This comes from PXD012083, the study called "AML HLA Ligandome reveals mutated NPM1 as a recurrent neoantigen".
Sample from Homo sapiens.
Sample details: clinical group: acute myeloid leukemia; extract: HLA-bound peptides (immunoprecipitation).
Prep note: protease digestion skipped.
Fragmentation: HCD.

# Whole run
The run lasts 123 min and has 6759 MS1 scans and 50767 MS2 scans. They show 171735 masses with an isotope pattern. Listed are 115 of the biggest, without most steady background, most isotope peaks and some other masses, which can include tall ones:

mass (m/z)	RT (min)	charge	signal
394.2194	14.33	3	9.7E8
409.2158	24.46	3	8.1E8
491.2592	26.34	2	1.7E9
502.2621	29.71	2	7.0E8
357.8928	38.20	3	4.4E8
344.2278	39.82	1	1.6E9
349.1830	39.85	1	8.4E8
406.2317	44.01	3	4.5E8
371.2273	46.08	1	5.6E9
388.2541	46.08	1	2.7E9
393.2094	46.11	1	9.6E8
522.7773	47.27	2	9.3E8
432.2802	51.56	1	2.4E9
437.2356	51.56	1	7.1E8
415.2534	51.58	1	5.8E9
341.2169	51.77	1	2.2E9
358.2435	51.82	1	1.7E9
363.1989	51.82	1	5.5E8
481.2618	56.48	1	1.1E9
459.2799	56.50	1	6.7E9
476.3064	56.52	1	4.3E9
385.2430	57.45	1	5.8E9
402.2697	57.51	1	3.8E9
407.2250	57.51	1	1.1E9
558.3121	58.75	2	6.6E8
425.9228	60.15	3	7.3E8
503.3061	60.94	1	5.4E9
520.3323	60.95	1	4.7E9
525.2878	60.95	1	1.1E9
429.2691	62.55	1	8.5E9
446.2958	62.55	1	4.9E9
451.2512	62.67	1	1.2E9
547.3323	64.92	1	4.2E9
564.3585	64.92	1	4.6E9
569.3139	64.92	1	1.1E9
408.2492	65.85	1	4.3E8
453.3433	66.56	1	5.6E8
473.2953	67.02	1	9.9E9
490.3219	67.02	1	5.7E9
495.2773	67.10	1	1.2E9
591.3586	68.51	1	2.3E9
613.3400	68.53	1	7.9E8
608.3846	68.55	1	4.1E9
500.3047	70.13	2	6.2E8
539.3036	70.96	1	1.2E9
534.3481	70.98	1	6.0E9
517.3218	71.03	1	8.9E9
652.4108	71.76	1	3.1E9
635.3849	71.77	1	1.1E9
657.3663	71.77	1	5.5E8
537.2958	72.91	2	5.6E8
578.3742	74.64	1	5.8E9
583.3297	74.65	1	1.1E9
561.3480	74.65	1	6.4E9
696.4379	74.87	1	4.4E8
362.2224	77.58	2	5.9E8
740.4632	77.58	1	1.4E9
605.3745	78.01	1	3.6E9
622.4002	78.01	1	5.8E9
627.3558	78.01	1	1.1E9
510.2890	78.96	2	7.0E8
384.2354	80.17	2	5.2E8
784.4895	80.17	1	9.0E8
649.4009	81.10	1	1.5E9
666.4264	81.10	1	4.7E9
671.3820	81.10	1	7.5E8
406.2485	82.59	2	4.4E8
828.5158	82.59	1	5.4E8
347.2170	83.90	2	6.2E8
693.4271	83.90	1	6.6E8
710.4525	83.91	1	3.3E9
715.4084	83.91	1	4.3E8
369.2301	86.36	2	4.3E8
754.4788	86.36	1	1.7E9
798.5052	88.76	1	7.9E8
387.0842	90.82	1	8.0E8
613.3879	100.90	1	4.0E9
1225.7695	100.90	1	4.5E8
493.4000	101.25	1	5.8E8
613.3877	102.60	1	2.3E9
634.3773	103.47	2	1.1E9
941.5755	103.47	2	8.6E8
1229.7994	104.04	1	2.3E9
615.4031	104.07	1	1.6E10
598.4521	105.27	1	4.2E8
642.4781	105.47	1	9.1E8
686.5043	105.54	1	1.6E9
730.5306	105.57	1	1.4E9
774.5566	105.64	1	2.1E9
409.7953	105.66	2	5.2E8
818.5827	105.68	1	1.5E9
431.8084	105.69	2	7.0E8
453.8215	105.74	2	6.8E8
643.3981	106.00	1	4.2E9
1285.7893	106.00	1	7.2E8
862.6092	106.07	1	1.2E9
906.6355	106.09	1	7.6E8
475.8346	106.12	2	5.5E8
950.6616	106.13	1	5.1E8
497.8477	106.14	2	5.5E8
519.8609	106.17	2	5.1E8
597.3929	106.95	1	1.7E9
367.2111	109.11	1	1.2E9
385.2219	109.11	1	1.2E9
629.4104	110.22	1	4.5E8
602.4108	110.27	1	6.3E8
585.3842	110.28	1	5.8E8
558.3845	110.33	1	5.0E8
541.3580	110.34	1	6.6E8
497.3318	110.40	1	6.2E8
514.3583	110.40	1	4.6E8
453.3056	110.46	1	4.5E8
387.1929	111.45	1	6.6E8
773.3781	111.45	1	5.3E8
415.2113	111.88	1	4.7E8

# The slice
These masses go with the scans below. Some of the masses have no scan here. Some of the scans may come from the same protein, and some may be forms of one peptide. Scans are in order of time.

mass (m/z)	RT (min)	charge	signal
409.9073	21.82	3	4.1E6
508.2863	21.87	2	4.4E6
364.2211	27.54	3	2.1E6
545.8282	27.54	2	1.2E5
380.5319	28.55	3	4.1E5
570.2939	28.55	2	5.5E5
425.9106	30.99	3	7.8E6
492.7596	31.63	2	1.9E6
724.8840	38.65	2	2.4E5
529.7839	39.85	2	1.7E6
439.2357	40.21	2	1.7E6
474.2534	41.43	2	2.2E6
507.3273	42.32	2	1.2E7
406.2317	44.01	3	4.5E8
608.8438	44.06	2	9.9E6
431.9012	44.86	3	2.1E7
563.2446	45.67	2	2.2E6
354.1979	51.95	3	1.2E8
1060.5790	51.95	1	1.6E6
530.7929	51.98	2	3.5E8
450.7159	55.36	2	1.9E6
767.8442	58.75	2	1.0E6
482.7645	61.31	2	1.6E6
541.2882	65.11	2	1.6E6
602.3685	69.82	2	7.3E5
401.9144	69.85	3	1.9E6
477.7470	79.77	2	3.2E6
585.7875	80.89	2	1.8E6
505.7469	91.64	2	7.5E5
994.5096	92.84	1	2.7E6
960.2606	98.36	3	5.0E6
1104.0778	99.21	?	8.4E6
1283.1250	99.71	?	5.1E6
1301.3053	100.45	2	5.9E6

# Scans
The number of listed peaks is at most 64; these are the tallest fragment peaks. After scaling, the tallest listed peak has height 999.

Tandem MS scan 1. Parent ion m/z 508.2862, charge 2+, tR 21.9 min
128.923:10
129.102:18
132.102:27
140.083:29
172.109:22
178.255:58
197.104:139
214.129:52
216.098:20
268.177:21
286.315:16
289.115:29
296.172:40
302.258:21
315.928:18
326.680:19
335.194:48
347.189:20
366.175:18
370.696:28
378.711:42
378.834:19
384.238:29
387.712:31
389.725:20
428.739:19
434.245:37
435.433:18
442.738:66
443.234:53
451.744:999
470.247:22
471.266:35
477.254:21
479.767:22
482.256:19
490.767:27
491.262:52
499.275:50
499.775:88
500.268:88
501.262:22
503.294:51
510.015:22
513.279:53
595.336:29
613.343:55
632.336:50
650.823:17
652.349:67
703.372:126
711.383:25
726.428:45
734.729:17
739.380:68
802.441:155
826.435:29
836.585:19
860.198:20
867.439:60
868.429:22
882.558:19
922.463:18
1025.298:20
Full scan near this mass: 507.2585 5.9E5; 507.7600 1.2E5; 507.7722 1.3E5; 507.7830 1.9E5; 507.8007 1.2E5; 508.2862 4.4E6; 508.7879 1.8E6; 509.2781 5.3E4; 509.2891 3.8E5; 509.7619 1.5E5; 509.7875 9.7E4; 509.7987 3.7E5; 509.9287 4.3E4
Top candidate: GRVAERSQL
Chance of being right: 99%
Source protein: Transmembrane protein 41B (TMEM41B, Q5BJD5)
Ions assigned:
132.102  y1
347.189  y3
503.294  y4
632.336  y5
703.372  y6
802.441  y7
479.767  y8²⁺
214.129  b2
384.238  b4
513.279  b5
335.194  b6²⁺
378.711  b7²⁺
442.738  b8²⁺
471.266  y8-NH3²⁺
197.104  b2-NH3
296.172  b3-NH3
652.349  b6-NH3
326.680  b6-NH3²⁺
739.380  b7-NH3
867.439  b8-NH3
499.275  precursor-H2O²⁺
499.775  precursor-NH3²⁺

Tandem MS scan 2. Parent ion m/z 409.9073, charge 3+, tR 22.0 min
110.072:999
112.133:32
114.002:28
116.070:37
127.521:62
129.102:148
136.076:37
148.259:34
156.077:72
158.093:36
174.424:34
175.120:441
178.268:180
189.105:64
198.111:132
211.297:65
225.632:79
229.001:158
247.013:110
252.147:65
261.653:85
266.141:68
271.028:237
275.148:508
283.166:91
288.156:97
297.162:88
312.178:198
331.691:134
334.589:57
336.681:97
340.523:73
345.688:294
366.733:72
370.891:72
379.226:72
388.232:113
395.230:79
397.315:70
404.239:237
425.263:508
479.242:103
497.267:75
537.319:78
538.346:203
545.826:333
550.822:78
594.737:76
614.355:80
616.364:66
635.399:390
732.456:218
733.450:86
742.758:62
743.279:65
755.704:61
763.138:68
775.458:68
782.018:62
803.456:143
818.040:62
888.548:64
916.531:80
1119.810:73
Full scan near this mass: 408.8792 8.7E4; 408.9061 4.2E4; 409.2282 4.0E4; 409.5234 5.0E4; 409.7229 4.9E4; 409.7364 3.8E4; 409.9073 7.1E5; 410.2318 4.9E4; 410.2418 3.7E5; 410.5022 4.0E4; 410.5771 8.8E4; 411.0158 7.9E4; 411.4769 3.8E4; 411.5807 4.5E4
Top candidate: HTRTPPIIHR
Chance of being right: 99%
Source protein: Serine/threonine-protein kinase WNK1 (WNK1, Q9H4A3) (or a close relative)
Ions assigned:
175.120  y1
312.178  y2
425.263  y3
538.346  y4
635.399  y5
732.456  y6
366.733  y6²⁺
545.826  y9²⁺
198.111  b3²⁺
297.162  b5²⁺
345.688  b6²⁺
803.456  b7
916.531  b8
158.093  y1-NH3
537.319  y9-NH3²⁺
189.105  b3-H2O²⁺
479.242  b4-NH3
288.156  b5-H2O²⁺
336.681  b6-H2O²⁺
775.458  a7
888.548  a8
404.239  precursor-NH3³⁺
614.355  precursor²⁺
110.072  Imm-H

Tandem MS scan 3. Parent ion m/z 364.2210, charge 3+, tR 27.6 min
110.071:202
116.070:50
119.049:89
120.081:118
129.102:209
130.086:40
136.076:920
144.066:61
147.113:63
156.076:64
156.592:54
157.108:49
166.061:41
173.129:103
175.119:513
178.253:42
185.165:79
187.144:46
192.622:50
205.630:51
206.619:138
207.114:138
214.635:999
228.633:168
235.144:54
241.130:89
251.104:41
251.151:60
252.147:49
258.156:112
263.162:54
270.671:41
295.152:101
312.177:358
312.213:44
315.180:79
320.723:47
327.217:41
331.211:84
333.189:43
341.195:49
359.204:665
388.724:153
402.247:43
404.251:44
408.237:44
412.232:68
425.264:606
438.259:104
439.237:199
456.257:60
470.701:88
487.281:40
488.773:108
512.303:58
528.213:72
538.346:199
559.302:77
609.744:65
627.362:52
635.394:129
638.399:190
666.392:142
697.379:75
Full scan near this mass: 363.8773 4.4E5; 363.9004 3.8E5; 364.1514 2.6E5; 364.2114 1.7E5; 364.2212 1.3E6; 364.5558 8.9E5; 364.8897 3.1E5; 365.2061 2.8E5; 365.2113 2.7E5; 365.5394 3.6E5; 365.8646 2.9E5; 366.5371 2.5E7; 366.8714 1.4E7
Compared with scan 2, this peptide measures about 137.06 Da lighter. Recurring here: scan 2's y1, y2, y3, y4 and y5. Shifted by that mass, divided by the ion's charge: scan 2's b5²⁺ to 228.633 (b4²⁺ here), b7 to 666.392 (b6 here).
Top candidate: TRTPPIIHR
Chance of being right: 99%
Source protein: Serine/threonine-protein kinase WNK1 (WNK1, Q9H4A3) (or a close relative)
Ions assigned:
175.119  y1
312.177  y2
156.592  y2²⁺
425.264  y3
538.346  y4
635.394  y5
258.156  b2
359.204  b3
456.257  b4
228.633  b4²⁺
666.392  b6
157.108  y1-H2O
295.152  y2-NH3
408.237  y3-NH3
241.130  b2-NH3
341.195  b3-H2O
331.211  a3
638.399  a6
251.151  internal IH
110.071  Imm-H

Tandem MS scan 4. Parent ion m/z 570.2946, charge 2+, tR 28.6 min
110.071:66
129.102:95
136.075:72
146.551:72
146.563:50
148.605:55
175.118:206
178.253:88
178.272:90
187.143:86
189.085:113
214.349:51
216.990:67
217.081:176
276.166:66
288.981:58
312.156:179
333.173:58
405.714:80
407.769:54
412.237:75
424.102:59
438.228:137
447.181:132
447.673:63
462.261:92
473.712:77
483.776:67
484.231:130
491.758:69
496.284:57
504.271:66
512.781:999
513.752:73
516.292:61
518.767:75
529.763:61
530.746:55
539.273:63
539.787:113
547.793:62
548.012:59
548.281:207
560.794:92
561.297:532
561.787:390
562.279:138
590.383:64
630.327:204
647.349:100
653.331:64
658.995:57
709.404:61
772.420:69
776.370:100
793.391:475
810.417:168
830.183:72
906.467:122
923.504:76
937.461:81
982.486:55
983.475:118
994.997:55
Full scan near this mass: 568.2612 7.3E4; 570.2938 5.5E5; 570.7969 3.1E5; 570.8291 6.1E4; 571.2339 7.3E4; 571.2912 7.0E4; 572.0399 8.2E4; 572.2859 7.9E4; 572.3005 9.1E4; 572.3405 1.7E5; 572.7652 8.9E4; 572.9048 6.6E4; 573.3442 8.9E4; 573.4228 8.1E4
Top candidate: DTIYNTRTR
Chance of being right: 98%
Source protein: Elongation factor G, mitochondrial (GFM1, Q96RP9)
Ions assigned:
175.118  y1
276.166  y2
647.349  y5
810.417  y6
405.714  y6²⁺
923.504  y7
512.781  y8²⁺
217.081  b2
516.292  y4-NH3
630.327  y5-NH3
793.391  y6-NH3
906.467  y7-NH3
504.271  y8-NH3²⁺
312.156  b3-H2O
189.085  a2
136.075  Imm-Y

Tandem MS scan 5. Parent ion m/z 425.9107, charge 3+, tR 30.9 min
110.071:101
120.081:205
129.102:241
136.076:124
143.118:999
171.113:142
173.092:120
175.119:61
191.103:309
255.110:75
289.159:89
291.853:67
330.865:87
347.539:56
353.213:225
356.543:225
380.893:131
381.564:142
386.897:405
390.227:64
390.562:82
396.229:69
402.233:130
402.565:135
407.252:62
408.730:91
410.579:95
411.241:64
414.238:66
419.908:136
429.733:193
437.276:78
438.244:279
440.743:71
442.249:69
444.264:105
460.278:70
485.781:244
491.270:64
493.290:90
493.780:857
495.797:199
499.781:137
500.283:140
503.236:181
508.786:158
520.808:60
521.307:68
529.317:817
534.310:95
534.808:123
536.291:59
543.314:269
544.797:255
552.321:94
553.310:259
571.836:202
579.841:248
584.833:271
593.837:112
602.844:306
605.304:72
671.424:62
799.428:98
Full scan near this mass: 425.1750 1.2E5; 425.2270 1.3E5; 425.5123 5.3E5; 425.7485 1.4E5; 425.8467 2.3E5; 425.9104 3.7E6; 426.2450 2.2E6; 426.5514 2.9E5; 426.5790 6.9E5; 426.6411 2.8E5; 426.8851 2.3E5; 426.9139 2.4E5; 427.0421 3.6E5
Top candidate: GIDRYPRKVTA
Chance of being right: 99%
Source protein: Large ribosomal subunit protein eL27 (RPL27, P61353)
Ions assigned:
191.103  y2
671.424  y6
495.797  y8²⁺
330.865  y8³⁺
553.310  y9²⁺
171.113  b2
605.304  b5
429.733  b7²⁺
493.780  b8²⁺
543.314  b9²⁺
593.837  b10²⁺
173.092  y2-H2O
544.797  y9-NH3²⁺
534.310  b9-H2O²⁺
584.833  b10-H2O²⁺
143.118  a2
419.908  precursor-H2O³⁺
136.076  Imm-Y
534.808  b9-H2O²⁺+i

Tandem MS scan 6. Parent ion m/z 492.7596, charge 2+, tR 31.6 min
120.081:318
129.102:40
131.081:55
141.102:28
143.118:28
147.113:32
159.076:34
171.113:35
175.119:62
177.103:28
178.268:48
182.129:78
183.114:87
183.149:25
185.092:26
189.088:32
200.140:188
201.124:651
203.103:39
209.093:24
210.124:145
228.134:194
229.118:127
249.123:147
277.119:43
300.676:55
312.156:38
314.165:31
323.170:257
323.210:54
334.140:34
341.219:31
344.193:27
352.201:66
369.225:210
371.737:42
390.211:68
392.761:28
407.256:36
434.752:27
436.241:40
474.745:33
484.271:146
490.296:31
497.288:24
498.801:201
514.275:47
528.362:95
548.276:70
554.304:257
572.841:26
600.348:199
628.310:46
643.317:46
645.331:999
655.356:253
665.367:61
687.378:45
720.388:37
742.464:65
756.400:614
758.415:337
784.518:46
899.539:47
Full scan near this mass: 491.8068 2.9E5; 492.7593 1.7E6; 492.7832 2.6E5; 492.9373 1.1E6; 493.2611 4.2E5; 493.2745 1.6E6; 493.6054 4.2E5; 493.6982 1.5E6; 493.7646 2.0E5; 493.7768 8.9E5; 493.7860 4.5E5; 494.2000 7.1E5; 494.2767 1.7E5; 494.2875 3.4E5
Top candidate: DITTGQPPR
Chance of being right: 99%
Source protein: UDP-glucose:glycoprotein glucosyltransferase 1 (UGGT1, Q9NYU2)
Ions assigned:
175.119  y1
369.225  y3
497.288  y4
554.304  y5
655.356  y6
756.400  y7
229.118  b2
352.201  y3-NH3
312.156  b3-H2O
201.124  a2
323.170  internal QPP
Looks chimeric with: FEGFPDKQPRKK (3+, m/z 492.94): y1 147.113, b2 277.119, b3 334.140, y4 528.362, y6 784.518, y7 899.539

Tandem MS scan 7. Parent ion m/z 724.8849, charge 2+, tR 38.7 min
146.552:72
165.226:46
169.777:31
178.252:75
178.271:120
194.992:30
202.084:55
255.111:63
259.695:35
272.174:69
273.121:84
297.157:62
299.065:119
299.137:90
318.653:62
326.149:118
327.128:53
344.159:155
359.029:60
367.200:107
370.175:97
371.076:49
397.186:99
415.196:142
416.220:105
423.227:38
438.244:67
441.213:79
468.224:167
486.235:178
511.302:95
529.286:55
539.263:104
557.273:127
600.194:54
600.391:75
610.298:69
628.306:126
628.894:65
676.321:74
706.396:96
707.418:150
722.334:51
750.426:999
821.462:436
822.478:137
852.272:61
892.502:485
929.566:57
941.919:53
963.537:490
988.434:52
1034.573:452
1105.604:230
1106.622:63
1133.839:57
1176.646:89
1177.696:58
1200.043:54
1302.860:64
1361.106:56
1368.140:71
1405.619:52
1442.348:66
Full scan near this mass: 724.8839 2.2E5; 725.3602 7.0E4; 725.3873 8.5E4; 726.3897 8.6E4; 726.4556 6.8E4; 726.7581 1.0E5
Top candidate: SGGAAAAAAAPAAPAAPR
Chance of being right: 99%
Source protein: E3 ubiquitin-protein ligase ZNRF2 (ZNRF2, Q8NHG8)
Ions assigned:
272.174  y2
511.302  y5
750.426  y8
821.462  y9
892.502  y10
963.537  y11
1034.573  y12
1105.604  y13
1176.646  y14
202.084  b3
273.121  b4
344.159  b5
415.196  b6
486.235  b7
557.273  b8
628.306  b9
438.244  y10-NH3²⁺
255.111  b4-H2O
326.149  b5-H2O
397.186  b6-H2O
468.224  b7-H2O
539.263  b8-H2O
610.298  b9-H2O

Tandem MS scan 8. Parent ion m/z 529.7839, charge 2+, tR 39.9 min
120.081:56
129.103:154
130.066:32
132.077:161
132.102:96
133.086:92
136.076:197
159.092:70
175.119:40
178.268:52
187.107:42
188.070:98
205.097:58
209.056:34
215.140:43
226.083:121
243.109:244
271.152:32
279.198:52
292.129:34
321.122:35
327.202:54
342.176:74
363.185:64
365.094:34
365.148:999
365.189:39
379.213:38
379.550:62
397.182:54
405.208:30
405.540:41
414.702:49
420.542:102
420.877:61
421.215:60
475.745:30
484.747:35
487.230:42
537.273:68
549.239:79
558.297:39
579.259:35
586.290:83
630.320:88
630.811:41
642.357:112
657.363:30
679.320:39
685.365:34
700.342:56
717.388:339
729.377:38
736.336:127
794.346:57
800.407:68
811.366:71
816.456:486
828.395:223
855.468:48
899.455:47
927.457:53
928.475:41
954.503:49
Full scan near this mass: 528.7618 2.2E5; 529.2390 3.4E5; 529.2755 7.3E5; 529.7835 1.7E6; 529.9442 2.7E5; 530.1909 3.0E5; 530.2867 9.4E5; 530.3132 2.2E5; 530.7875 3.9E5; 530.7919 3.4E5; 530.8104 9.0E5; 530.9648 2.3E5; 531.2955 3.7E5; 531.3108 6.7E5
Top candidate: NQVSRDQVL
Chance of being right: 99%
Source protein: Cell division control protein 6 homolog (CDC6, Q99741)
Ions assigned:
132.102  y1
717.388  y6
816.456  y7
243.109  b2
342.176  b3
700.342  b6
828.395  b7
414.702  b7²⁺
927.457  b8
226.083  b2-NH3
811.366  b7-NH3

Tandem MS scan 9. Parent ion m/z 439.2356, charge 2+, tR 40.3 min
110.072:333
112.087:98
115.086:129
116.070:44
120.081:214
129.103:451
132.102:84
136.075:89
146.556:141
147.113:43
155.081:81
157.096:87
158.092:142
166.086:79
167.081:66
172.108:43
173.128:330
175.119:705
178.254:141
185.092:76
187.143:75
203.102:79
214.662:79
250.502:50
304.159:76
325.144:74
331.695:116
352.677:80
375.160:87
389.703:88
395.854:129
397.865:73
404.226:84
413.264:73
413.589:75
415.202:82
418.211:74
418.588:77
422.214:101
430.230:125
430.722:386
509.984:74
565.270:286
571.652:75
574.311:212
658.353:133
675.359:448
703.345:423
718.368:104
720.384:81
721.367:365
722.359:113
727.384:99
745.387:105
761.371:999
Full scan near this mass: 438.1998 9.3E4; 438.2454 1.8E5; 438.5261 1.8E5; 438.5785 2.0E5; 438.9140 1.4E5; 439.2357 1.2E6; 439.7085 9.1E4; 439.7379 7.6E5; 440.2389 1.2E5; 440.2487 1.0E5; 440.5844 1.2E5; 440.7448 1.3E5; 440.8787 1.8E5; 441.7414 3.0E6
Top candidate: VGRFNER
Chance of being right: 90%
Ions assigned:
175.119  y1
304.159  y2
418.211  y3
565.270  y4
721.367  y5
389.703  y6²⁺
157.096  b2
574.311  b5
703.345  b6
158.092  y1-NH3
352.677  y5-NH3²⁺
761.371  y6-NH3
129.103  a2
430.230  precursor-H2O²⁺
430.722  precursor-NH3²⁺
112.087  Imm-R-NH3
120.081  Imm-F

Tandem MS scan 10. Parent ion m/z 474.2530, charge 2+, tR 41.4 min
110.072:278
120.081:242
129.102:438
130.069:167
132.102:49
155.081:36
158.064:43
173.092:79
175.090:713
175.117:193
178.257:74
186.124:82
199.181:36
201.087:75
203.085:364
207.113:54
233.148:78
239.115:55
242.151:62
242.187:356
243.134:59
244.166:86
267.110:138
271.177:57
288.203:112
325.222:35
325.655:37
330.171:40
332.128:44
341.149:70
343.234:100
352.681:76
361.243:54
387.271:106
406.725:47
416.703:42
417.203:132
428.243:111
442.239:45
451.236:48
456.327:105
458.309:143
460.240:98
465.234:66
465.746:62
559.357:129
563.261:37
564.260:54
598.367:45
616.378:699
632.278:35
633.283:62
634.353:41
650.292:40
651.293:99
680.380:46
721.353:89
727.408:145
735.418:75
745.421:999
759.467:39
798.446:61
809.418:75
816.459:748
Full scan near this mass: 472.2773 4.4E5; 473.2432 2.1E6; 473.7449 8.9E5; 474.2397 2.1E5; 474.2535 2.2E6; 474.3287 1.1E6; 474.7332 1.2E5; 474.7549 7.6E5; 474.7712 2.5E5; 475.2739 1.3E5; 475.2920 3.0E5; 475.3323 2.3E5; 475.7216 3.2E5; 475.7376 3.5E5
Top candidate: MAEGTAVLR
Chance of being right: 99%
Source protein: MOB-like protein phocein (MOB4, Q9Y3A3)
Ions assigned:
175.117  y1
288.203  y2
387.271  y3
458.309  y4
559.357  y5
616.378  y6
745.421  y7
816.459  y8
203.085  b2
332.128  b3
271.177  y2-NH3
598.367  y6-H2O
727.408  y7-H2O
798.446  y8-H2O
175.090  a2
155.081  internal TA-H2O
173.092  internal TA
201.087  internal AE

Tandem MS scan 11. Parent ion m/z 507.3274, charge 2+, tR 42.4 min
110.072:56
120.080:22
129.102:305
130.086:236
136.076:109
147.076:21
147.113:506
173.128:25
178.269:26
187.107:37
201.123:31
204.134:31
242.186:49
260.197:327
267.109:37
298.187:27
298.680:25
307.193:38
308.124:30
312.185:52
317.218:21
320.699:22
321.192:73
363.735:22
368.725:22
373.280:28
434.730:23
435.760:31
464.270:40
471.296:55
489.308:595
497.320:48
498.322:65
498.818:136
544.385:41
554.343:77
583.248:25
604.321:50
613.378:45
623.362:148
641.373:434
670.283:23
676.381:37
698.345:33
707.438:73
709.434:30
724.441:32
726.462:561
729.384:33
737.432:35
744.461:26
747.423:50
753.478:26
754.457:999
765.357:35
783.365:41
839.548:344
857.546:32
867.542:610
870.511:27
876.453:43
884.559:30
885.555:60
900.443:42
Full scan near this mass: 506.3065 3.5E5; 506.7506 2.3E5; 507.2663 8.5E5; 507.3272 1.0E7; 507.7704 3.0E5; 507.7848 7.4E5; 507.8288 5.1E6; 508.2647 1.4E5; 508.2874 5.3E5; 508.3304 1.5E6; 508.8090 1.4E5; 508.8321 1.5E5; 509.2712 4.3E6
Top candidate: RLVQGSILK
Chance of being right: 95%
Source protein: Proliferating cell nuclear antigen (PCNA, P12004)
Ions assigned:
147.113  y1
260.197  y2
373.280  y3
744.461  y7
857.546  y8
497.320  b4
554.343  b5
641.373  b6
321.192  b6²⁺
754.457  b7
867.542  b8
129.102  y1-H2O
130.086  y1-NH3
242.186  y2-H2O
623.362  b6-H2O
312.185  b6-H2O²⁺
737.432  b7-NH3
368.725  b7-H2O²⁺
613.378  a6
726.462  a7
839.548  a8
498.322  precursor-H2O²⁺
498.818  precursor-NH3²⁺
173.128  internal SI-CO
201.123  internal SI
Looks chimeric with: SGYYKVLGK (2+, m/z 507.78): y2 204.134, b3 308.124, y3 317.218, y5 544.385, y7 870.511

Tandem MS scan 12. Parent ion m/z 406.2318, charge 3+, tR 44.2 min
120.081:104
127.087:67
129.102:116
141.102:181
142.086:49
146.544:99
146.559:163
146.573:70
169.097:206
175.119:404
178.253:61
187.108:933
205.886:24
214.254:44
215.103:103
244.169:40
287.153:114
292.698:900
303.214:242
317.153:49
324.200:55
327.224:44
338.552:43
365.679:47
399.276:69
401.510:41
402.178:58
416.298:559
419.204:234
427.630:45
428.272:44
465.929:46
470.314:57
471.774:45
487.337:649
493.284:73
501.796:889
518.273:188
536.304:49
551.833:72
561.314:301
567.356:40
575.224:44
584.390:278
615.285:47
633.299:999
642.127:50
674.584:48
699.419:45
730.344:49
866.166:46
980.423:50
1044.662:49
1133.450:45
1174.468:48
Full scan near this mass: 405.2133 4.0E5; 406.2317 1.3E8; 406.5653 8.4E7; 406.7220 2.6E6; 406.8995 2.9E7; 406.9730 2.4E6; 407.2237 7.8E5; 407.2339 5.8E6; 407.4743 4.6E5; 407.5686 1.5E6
Top candidate: DVFRDPALKR
Chance of being right: 99%
Source protein: Large ribosomal subunit protein eL27 (RPL27, P61353)
Ions assigned:
175.119  y1
303.214  y2
416.298  y3
487.337  y4
244.169  y4²⁺
584.390  y5
292.698  y5²⁺
699.419  y6
501.796  y8²⁺
215.103  b2
518.273  b4
633.299  b5
317.153  b5²⁺
365.679  b6²⁺
399.276  y3-NH3
470.314  y4-NH3
567.356  y5-NH3
493.284  y8-NH3²⁺
615.285  b5-H2O
187.108  a2
141.102  internal PA-CO
169.097  internal PA
419.204  internal FRD
120.081  Imm-F

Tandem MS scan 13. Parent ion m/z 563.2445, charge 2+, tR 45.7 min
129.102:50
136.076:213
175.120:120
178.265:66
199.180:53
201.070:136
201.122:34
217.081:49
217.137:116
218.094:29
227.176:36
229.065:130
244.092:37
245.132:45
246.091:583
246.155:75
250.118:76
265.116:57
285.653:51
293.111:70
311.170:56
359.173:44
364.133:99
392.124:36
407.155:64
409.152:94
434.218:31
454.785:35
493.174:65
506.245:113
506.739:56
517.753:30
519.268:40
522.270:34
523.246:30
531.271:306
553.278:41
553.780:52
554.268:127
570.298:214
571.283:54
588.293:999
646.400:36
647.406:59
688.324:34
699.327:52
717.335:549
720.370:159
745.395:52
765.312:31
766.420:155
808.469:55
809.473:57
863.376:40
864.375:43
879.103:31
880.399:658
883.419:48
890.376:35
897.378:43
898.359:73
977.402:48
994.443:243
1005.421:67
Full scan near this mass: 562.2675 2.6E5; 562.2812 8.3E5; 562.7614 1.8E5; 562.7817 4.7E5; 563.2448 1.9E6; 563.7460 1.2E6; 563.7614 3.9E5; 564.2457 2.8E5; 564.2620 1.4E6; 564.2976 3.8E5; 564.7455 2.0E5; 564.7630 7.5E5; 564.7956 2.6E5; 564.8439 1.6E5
Top candidate: MNYEGPGMAR
Chance of being right: 99%
Source protein: Serine/threonine-protein kinase WNK1 (WNK1, Q9H4A3)
Ions assigned:
175.120  y1
246.155  y2
434.218  y4
531.271  y5
588.293  y6
717.335  y7
359.173  y7²⁺
880.399  y8
994.443  y9
246.091  b2
409.152  b3
699.327  y7-H2O
863.376  y8-NH3
229.065  b2-NH3
392.124  b3-NH3
218.094  a2
293.111  internal YE
407.155  internal NYE
136.076  Imm-Y
864.375  y8-NH3+i

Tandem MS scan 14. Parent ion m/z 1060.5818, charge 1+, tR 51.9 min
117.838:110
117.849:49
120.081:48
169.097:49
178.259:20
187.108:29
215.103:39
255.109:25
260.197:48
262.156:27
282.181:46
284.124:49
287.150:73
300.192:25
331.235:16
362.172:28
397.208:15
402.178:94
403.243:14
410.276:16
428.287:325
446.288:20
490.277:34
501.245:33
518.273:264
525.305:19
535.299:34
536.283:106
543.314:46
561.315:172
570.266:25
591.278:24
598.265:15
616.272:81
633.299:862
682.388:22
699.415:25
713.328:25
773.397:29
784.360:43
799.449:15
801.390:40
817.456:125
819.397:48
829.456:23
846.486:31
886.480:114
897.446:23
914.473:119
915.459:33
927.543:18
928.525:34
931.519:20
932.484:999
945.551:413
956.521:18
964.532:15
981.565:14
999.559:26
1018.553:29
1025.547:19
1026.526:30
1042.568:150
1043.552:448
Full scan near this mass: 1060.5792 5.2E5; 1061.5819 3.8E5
Compared with scan 12, this peptide measures about 156.10 Da lighter. Recurring here: scan 12's b2, b4 and b5. Moved by the same mass: that scan's y3 to 260.197 (y2 here), y4 to 331.235 (y3 here), y5 to 428.287 (y4 here), y6 to 543.314 (y5 here).
Top candidate: DVFRDPALK
Chance of being right: 99%
Source protein: Large ribosomal subunit protein eL27 (RPL27, P61353)
Ions assigned:
260.197  y2
331.235  y3
428.287  y4
543.314  y5
699.415  y6
846.486  y7
945.551  y8
215.103  b2
362.172  b3
518.273  b4
633.299  b5
801.390  b7
914.473  b8
410.276  y4-H2O
525.305  y5-H2O
682.388  y6-NH3
829.456  y7-NH3
927.543  y8-H2O
928.525  y8-NH3
501.245  b4-NH3
616.272  b5-NH3
713.328  b6-NH3
784.360  b7-NH3
897.446  b8-NH3
187.108  a2
490.277  a4
773.397  a7
886.480  a8
1042.568  precursor-H2O
1043.552  precursor-NH3
169.097  internal PA
282.181  internal PAL
284.124  internal DPA
397.208  internal DPAL
403.243  internal VFR
120.081  Imm-F

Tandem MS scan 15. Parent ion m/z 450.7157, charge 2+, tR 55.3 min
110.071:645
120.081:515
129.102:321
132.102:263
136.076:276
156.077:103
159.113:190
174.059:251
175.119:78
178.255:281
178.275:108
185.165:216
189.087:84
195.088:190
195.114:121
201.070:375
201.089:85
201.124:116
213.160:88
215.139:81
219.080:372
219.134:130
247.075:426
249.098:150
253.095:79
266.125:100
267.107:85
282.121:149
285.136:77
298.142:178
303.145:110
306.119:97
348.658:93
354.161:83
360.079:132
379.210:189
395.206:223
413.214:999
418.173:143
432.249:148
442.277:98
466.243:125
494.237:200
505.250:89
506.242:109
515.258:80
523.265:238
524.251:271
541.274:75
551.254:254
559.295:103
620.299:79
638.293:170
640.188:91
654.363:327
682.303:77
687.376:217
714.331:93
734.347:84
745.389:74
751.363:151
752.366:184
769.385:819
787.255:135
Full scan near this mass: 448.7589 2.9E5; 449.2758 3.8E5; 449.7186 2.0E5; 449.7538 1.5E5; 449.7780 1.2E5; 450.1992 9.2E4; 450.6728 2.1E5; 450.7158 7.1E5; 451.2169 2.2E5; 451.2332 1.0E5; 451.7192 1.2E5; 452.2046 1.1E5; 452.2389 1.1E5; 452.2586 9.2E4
Top candidate: MDLQHGSL
Chance of being right: 99%
Source protein: L-lactate dehydrogenase A chain (LDHA, P00338) (or a close relative)
Ions assigned:
132.102  y1
219.134  y2
413.214  y4
541.274  y5
654.363  y6
769.385  y7
247.075  b2
682.303  b6
201.124  y2-H2O
395.206  y4-H2O
523.265  y5-H2O
524.251  y5-NH3
752.366  y7-NH3
219.080  a2
195.088  internal HG
266.125  internal QH
282.121  internal HGS
379.210  internal LQH
494.237  internal DLQH
110.071  Imm-H

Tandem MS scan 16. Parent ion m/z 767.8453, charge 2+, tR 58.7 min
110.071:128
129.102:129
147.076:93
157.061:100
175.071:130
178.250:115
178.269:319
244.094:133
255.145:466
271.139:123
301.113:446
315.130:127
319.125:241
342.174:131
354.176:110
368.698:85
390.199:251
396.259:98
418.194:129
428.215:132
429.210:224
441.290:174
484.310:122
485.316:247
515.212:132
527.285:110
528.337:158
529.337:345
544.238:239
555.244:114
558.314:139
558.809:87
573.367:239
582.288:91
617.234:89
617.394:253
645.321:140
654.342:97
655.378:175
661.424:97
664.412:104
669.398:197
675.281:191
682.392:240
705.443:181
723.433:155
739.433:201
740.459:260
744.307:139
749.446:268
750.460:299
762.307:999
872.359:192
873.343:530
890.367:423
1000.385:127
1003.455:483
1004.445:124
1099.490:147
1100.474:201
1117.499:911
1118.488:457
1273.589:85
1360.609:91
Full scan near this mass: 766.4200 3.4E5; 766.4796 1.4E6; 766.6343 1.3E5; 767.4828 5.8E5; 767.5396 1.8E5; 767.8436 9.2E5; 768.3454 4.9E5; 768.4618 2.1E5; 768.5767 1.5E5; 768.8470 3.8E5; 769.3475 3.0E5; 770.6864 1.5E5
Top candidate: SSSGVNLQSMDSSHV
Chance of being right: 99%
Source protein: Proliferating cell nuclear antigen (PCNA, P12004)
Ions assigned:
255.145  y2
342.174  y3
429.210  y4
544.238  y5
675.281  y6
762.307  y7
890.367  y8
1003.455  y9
1117.499  y10
1273.589  y12
1360.609  y13
175.071  b2
319.125  b4
418.194  b5
645.321  b7
744.307  y7-H2O
872.359  y8-H2O
873.343  y8-NH3
1099.490  y10-H2O
1100.474  y10-NH3
157.061  b2-H2O
244.094  b3-H2O
301.113  b4-H2O
515.212  b6-NH3
147.076  a2
390.199  a5
271.139  internal GVN
110.071  Imm-H

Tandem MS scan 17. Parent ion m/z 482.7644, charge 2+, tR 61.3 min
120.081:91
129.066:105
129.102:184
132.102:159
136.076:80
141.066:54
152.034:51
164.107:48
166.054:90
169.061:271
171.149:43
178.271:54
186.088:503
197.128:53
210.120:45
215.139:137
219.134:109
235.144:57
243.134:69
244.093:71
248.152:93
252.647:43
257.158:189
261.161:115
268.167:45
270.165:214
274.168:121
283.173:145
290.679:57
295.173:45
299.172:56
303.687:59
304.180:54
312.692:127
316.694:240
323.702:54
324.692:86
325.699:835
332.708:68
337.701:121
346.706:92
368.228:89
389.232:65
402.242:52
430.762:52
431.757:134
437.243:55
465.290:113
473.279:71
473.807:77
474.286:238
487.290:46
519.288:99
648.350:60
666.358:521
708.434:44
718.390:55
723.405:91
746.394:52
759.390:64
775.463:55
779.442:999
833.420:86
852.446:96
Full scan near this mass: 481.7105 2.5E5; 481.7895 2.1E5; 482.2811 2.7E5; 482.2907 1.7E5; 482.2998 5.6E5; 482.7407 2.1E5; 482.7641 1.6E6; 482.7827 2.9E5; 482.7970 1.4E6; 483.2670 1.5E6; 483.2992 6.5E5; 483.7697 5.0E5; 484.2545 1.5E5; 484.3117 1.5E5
Top candidate: GQLFRGSSL
Chance of being right: 99%
Source protein: Mitochondrial carrier homolog 1 (MTCH1, Q9NZJ7)
Ions assigned:
132.102  y1
219.134  y2
519.288  y5
666.358  y6
779.442  y7
186.088  b2
299.172  b3
746.394  b7
833.420  b8
648.350  y6-H2O
169.061  b2-NH3
474.286  internal LFRG
120.081  Imm-F

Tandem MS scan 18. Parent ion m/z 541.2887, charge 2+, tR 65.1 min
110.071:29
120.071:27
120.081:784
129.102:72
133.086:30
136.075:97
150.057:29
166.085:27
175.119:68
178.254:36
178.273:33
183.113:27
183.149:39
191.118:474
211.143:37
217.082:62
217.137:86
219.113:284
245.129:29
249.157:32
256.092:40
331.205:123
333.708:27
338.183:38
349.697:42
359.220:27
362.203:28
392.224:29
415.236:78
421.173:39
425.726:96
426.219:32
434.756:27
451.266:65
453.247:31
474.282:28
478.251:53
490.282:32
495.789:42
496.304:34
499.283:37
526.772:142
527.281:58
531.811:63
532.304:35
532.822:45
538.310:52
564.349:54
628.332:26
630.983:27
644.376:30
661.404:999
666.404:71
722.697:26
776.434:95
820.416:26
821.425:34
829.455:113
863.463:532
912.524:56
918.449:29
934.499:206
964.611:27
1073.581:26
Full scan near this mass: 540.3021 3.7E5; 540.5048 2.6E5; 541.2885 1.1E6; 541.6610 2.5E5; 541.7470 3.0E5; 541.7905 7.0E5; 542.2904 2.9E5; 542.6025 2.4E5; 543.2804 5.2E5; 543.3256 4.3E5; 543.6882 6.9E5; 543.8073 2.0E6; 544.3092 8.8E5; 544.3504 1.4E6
Top candidate: FASDPILYR
Chance of being right: 99%
Source protein: Pyruvate kinase PKM (PKM, P14618)
Ions assigned:
175.119  y1
338.183  y2
451.266  y3
564.349  y4
661.404  y5
331.205  y5²⁺
776.434  y6
863.463  y7
934.499  y8
219.113  b2
421.173  b4
644.376  y5-NH3
191.118  a2
183.149  internal PI-CO
211.143  internal PI
120.081  Imm-F
136.075  Imm-Y

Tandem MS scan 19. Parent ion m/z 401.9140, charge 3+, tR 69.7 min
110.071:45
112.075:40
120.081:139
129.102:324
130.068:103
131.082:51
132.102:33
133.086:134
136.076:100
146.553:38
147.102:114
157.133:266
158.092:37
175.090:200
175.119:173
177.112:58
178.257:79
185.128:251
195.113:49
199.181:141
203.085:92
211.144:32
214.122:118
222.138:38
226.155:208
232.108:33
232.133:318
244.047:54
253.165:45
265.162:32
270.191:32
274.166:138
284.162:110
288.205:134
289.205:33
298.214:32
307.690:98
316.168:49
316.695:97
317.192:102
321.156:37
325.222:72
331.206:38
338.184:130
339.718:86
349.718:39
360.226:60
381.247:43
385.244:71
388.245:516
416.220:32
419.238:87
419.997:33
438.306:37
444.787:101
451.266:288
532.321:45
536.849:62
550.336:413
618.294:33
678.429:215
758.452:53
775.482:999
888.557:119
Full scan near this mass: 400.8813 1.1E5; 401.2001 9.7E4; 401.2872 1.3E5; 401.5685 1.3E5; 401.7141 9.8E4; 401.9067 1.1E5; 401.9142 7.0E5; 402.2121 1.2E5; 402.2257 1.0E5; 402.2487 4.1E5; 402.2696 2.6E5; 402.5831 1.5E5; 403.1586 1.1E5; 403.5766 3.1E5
Top candidate: MAILPKVIYR
Chance of being right: 99%
Source protein: LINE-1 retrotransposable element ORF2 protein (O00370)
Ions assigned:
175.119  y1
338.184  y2
451.266  y3
550.336  y4
678.429  y5
339.718  y5²⁺
775.482  y6
388.245  y6²⁺
888.557  y7
444.787  y7²⁺
536.849  y9²⁺
203.085  b2
316.168  b3
158.092  y1-NH3
321.156  y2-NH3
532.321  y4-H2O
331.206  y5-NH3²⁺
758.452  y6-NH3
175.090  a2
157.133  internal AI-CO
185.128  internal AI
211.144  internal LP
226.155  internal PK
298.214  internal AIL
325.222  internal PKV
438.306  internal LPKV
136.076  Imm-Y

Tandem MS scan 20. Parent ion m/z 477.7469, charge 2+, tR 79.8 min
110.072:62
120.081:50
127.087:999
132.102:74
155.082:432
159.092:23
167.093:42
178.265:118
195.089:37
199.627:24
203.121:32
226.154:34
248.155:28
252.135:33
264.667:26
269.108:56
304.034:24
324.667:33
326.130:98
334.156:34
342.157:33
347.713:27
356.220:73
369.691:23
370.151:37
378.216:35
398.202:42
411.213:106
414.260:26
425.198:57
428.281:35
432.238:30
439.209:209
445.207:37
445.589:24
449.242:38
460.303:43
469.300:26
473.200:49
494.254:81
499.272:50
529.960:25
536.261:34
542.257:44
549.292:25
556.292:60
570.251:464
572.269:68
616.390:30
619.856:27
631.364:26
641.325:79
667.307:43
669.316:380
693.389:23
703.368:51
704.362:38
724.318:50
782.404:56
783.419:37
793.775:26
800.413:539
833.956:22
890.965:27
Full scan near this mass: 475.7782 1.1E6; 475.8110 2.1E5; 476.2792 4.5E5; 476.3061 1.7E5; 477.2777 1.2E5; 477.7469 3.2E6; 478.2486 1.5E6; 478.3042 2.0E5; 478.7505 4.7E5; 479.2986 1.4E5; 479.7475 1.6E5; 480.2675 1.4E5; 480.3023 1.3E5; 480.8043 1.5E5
Top candidate: GPPFGHMVL
Chance of being right: 99%
Source protein: Protein O-mannosyl-transferase 1 (POMT1, Q9Y6A1)
Ions assigned:
132.102  y1
499.272  y4
556.292  y5
703.368  y6
800.413  y7
449.242  y8²⁺
155.082  b2
252.135  b3
724.318  b7
127.087  a2
167.093  internal GH-CO
195.089  internal GH
269.108  internal HM
326.130  internal GHM
342.157  internal FGH
425.198  internal GHMV
439.209  internal PFGH
473.200  internal FGHM
536.261  internal PPFGH
570.251  internal PFGHM
667.307  internal PPFGHM
669.316  internal PFGHMV
110.072  Imm-H
120.081  Imm-F

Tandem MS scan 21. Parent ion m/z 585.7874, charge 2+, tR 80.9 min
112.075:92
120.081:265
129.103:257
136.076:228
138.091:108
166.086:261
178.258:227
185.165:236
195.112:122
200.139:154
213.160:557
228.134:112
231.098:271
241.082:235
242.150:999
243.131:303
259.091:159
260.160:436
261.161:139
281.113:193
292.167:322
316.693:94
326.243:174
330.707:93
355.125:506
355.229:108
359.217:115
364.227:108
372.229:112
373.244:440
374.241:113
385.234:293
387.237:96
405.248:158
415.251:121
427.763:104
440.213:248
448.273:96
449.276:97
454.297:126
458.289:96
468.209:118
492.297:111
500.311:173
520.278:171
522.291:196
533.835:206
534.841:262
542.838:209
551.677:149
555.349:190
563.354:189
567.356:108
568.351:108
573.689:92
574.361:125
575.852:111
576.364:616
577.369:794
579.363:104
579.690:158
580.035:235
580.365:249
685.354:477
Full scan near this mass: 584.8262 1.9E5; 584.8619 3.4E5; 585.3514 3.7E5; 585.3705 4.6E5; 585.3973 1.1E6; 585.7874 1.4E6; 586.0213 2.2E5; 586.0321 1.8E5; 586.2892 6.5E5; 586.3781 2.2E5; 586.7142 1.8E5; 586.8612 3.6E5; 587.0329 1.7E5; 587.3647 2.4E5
Top candidate: EENIYKIDF
Chance of being right: 99%
Source protein: Protein unc-119 homolog A (UNC119, Q13432)
Ions assigned:
166.086  y1
281.113  y2
522.291  y4
685.354  y5
259.091  b2
241.082  b2-H2O
355.125  b3-H2O
468.209  b4-H2O
231.098  a2
405.248  internal IYK
520.278  internal YKID
120.081  Imm-F
136.076  Imm-Y

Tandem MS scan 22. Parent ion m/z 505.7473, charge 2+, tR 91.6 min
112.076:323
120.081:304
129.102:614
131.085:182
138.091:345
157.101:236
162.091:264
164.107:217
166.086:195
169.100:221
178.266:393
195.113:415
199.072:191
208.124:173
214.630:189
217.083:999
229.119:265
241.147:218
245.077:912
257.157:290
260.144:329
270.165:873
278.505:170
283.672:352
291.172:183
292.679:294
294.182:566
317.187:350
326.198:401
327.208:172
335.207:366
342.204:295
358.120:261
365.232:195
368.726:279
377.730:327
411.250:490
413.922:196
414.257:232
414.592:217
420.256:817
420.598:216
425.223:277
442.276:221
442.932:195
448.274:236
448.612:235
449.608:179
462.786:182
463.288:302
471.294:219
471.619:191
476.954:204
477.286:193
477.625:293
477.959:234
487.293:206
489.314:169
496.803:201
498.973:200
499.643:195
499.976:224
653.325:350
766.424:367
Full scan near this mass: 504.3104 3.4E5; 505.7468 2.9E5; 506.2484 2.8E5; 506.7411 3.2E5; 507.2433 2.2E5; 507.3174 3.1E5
Top candidate: DELDIMKF
Chance of being right: 99%
Source protein: Trafficking protein particle complex subunit 6B (TRAPPC6B, Q86SZ2)
Ions assigned:
166.086  y1
294.182  y2
425.223  y3
653.325  y5
766.424  y6
245.077  b2
217.083  a2
342.204  internal LDI
120.081  Imm-F

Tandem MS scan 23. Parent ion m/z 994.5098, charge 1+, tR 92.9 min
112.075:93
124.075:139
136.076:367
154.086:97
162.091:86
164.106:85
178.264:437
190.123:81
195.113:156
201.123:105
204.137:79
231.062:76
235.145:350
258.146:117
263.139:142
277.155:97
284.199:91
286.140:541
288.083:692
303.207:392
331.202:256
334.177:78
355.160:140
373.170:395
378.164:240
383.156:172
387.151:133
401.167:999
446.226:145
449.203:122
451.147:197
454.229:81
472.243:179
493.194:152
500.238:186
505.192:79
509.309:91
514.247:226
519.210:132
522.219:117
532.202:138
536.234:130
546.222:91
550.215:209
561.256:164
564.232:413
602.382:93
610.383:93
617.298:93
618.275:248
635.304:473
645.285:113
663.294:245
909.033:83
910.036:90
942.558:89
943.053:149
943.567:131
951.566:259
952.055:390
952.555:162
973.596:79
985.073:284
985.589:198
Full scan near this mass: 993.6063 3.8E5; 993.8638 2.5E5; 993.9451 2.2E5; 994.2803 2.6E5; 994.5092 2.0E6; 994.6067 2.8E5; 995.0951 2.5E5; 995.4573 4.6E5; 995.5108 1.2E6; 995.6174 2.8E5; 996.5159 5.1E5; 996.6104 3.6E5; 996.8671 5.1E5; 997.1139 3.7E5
Top candidate: YVDDGLISL
Chance of being right: 98%
Source protein: Pyruvate kinase PKM (PKM, P14618)
Ions assigned:
263.139  b2
378.164  b3
493.194  b4
550.215  b5
663.294  b6
201.123  y2-H2O
532.202  b5-H2O
645.285  b6-H2O
235.145  a2
522.219  a5
635.304  a6
136.076  Imm-Y

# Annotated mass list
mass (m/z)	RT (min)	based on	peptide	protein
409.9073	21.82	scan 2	HTRTPPIIHR	WNK1 (or a close relative)
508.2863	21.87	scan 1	GRVAERSQL	TMEM41B
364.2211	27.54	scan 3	TRTPPIIHR	WNK1 (or a close relative)
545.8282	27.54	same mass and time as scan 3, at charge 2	TRTPPIIHR	WNK1 (or a close relative)
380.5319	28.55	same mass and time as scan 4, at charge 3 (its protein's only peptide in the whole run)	DTIYNTRTR	GFM1 (rests on one peptide)
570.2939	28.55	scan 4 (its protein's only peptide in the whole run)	DTIYNTRTR	GFM1 (rests on one peptide)
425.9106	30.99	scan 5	GIDRYPRKVTA	RPL27
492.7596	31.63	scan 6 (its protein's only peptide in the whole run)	DITTGQPPR	UGGT1 (rests on one peptide)
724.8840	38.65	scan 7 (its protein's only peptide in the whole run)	SGGAAAAAAAPAAPAAPR	ZNRF2 (rests on one peptide)
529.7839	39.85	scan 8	NQVSRDQVL	CDC6
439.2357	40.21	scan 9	VGRFNER	-
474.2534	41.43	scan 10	MAEGTAVLR	MOB4
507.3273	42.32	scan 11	RLVQGSILK	PCNA
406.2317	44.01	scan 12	DVFRDPALKR	RPL27
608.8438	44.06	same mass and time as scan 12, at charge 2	DVFRDPALKR	RPL27
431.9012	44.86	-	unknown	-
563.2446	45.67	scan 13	MNYEGPGMAR	WNK1
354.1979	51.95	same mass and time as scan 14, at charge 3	DVFRDPALK	RPL27
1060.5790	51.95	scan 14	DVFRDPALK	RPL27
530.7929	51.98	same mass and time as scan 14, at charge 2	DVFRDPALK	RPL27
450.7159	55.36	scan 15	MDLQHGSL	LDHA (or a close relative)
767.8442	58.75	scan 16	SSSGVNLQSMDSSHV	PCNA
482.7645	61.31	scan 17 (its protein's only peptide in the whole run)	GQLFRGSSL	MTCH1 (rests on one peptide)
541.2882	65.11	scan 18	FASDPILYR	PKM
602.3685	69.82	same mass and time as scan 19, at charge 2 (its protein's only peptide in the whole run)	MAILPKVIYR	LINE-1 retrotransposable element ORF2 protein (O00370) (rests on one peptide)
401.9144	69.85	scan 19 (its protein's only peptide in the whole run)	MAILPKVIYR	LINE-1 retrotransposable element ORF2 protein (O00370) (rests on one peptide)
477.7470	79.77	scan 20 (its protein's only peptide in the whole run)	GPPFGHMVL	POMT1 (rests on one peptide)
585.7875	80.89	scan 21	EENIYKIDF	UNC119
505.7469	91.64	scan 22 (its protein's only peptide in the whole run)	DELDIMKF	TRAPPC6B (rests on one peptide)
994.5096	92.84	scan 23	YVDDGLISL	PKM
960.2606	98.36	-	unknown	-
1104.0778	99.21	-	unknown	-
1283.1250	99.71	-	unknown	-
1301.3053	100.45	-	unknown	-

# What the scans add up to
- Scans 2, 3 and 13: 3 peptides of Serine/threonine-protein kinase WNK1 (WNK1, Q9H4A3). These scans cover residues 339-348 and 2274-2283 of its 2382 residues. 2 of the peptides could also come from a close relative.
- Scans 5, 12 and 14: 3 peptides of Large ribosomal subunit protein eL27 (RPL27, P61353). These scans cover residues 45-55 and 99-108 of its 136 residues.
- Scans 11 and 16: 2 peptides of Proliferating cell nuclear antigen (PCNA, P12004). These scans cover residues 5-13 and 31-45 of its 261 residues.
- Scans 18 and 23: 2 peptides of Pyruvate kinase PKM (PKM, P14618). These scans cover residues 98-106 and 175-183 of its 531 residues.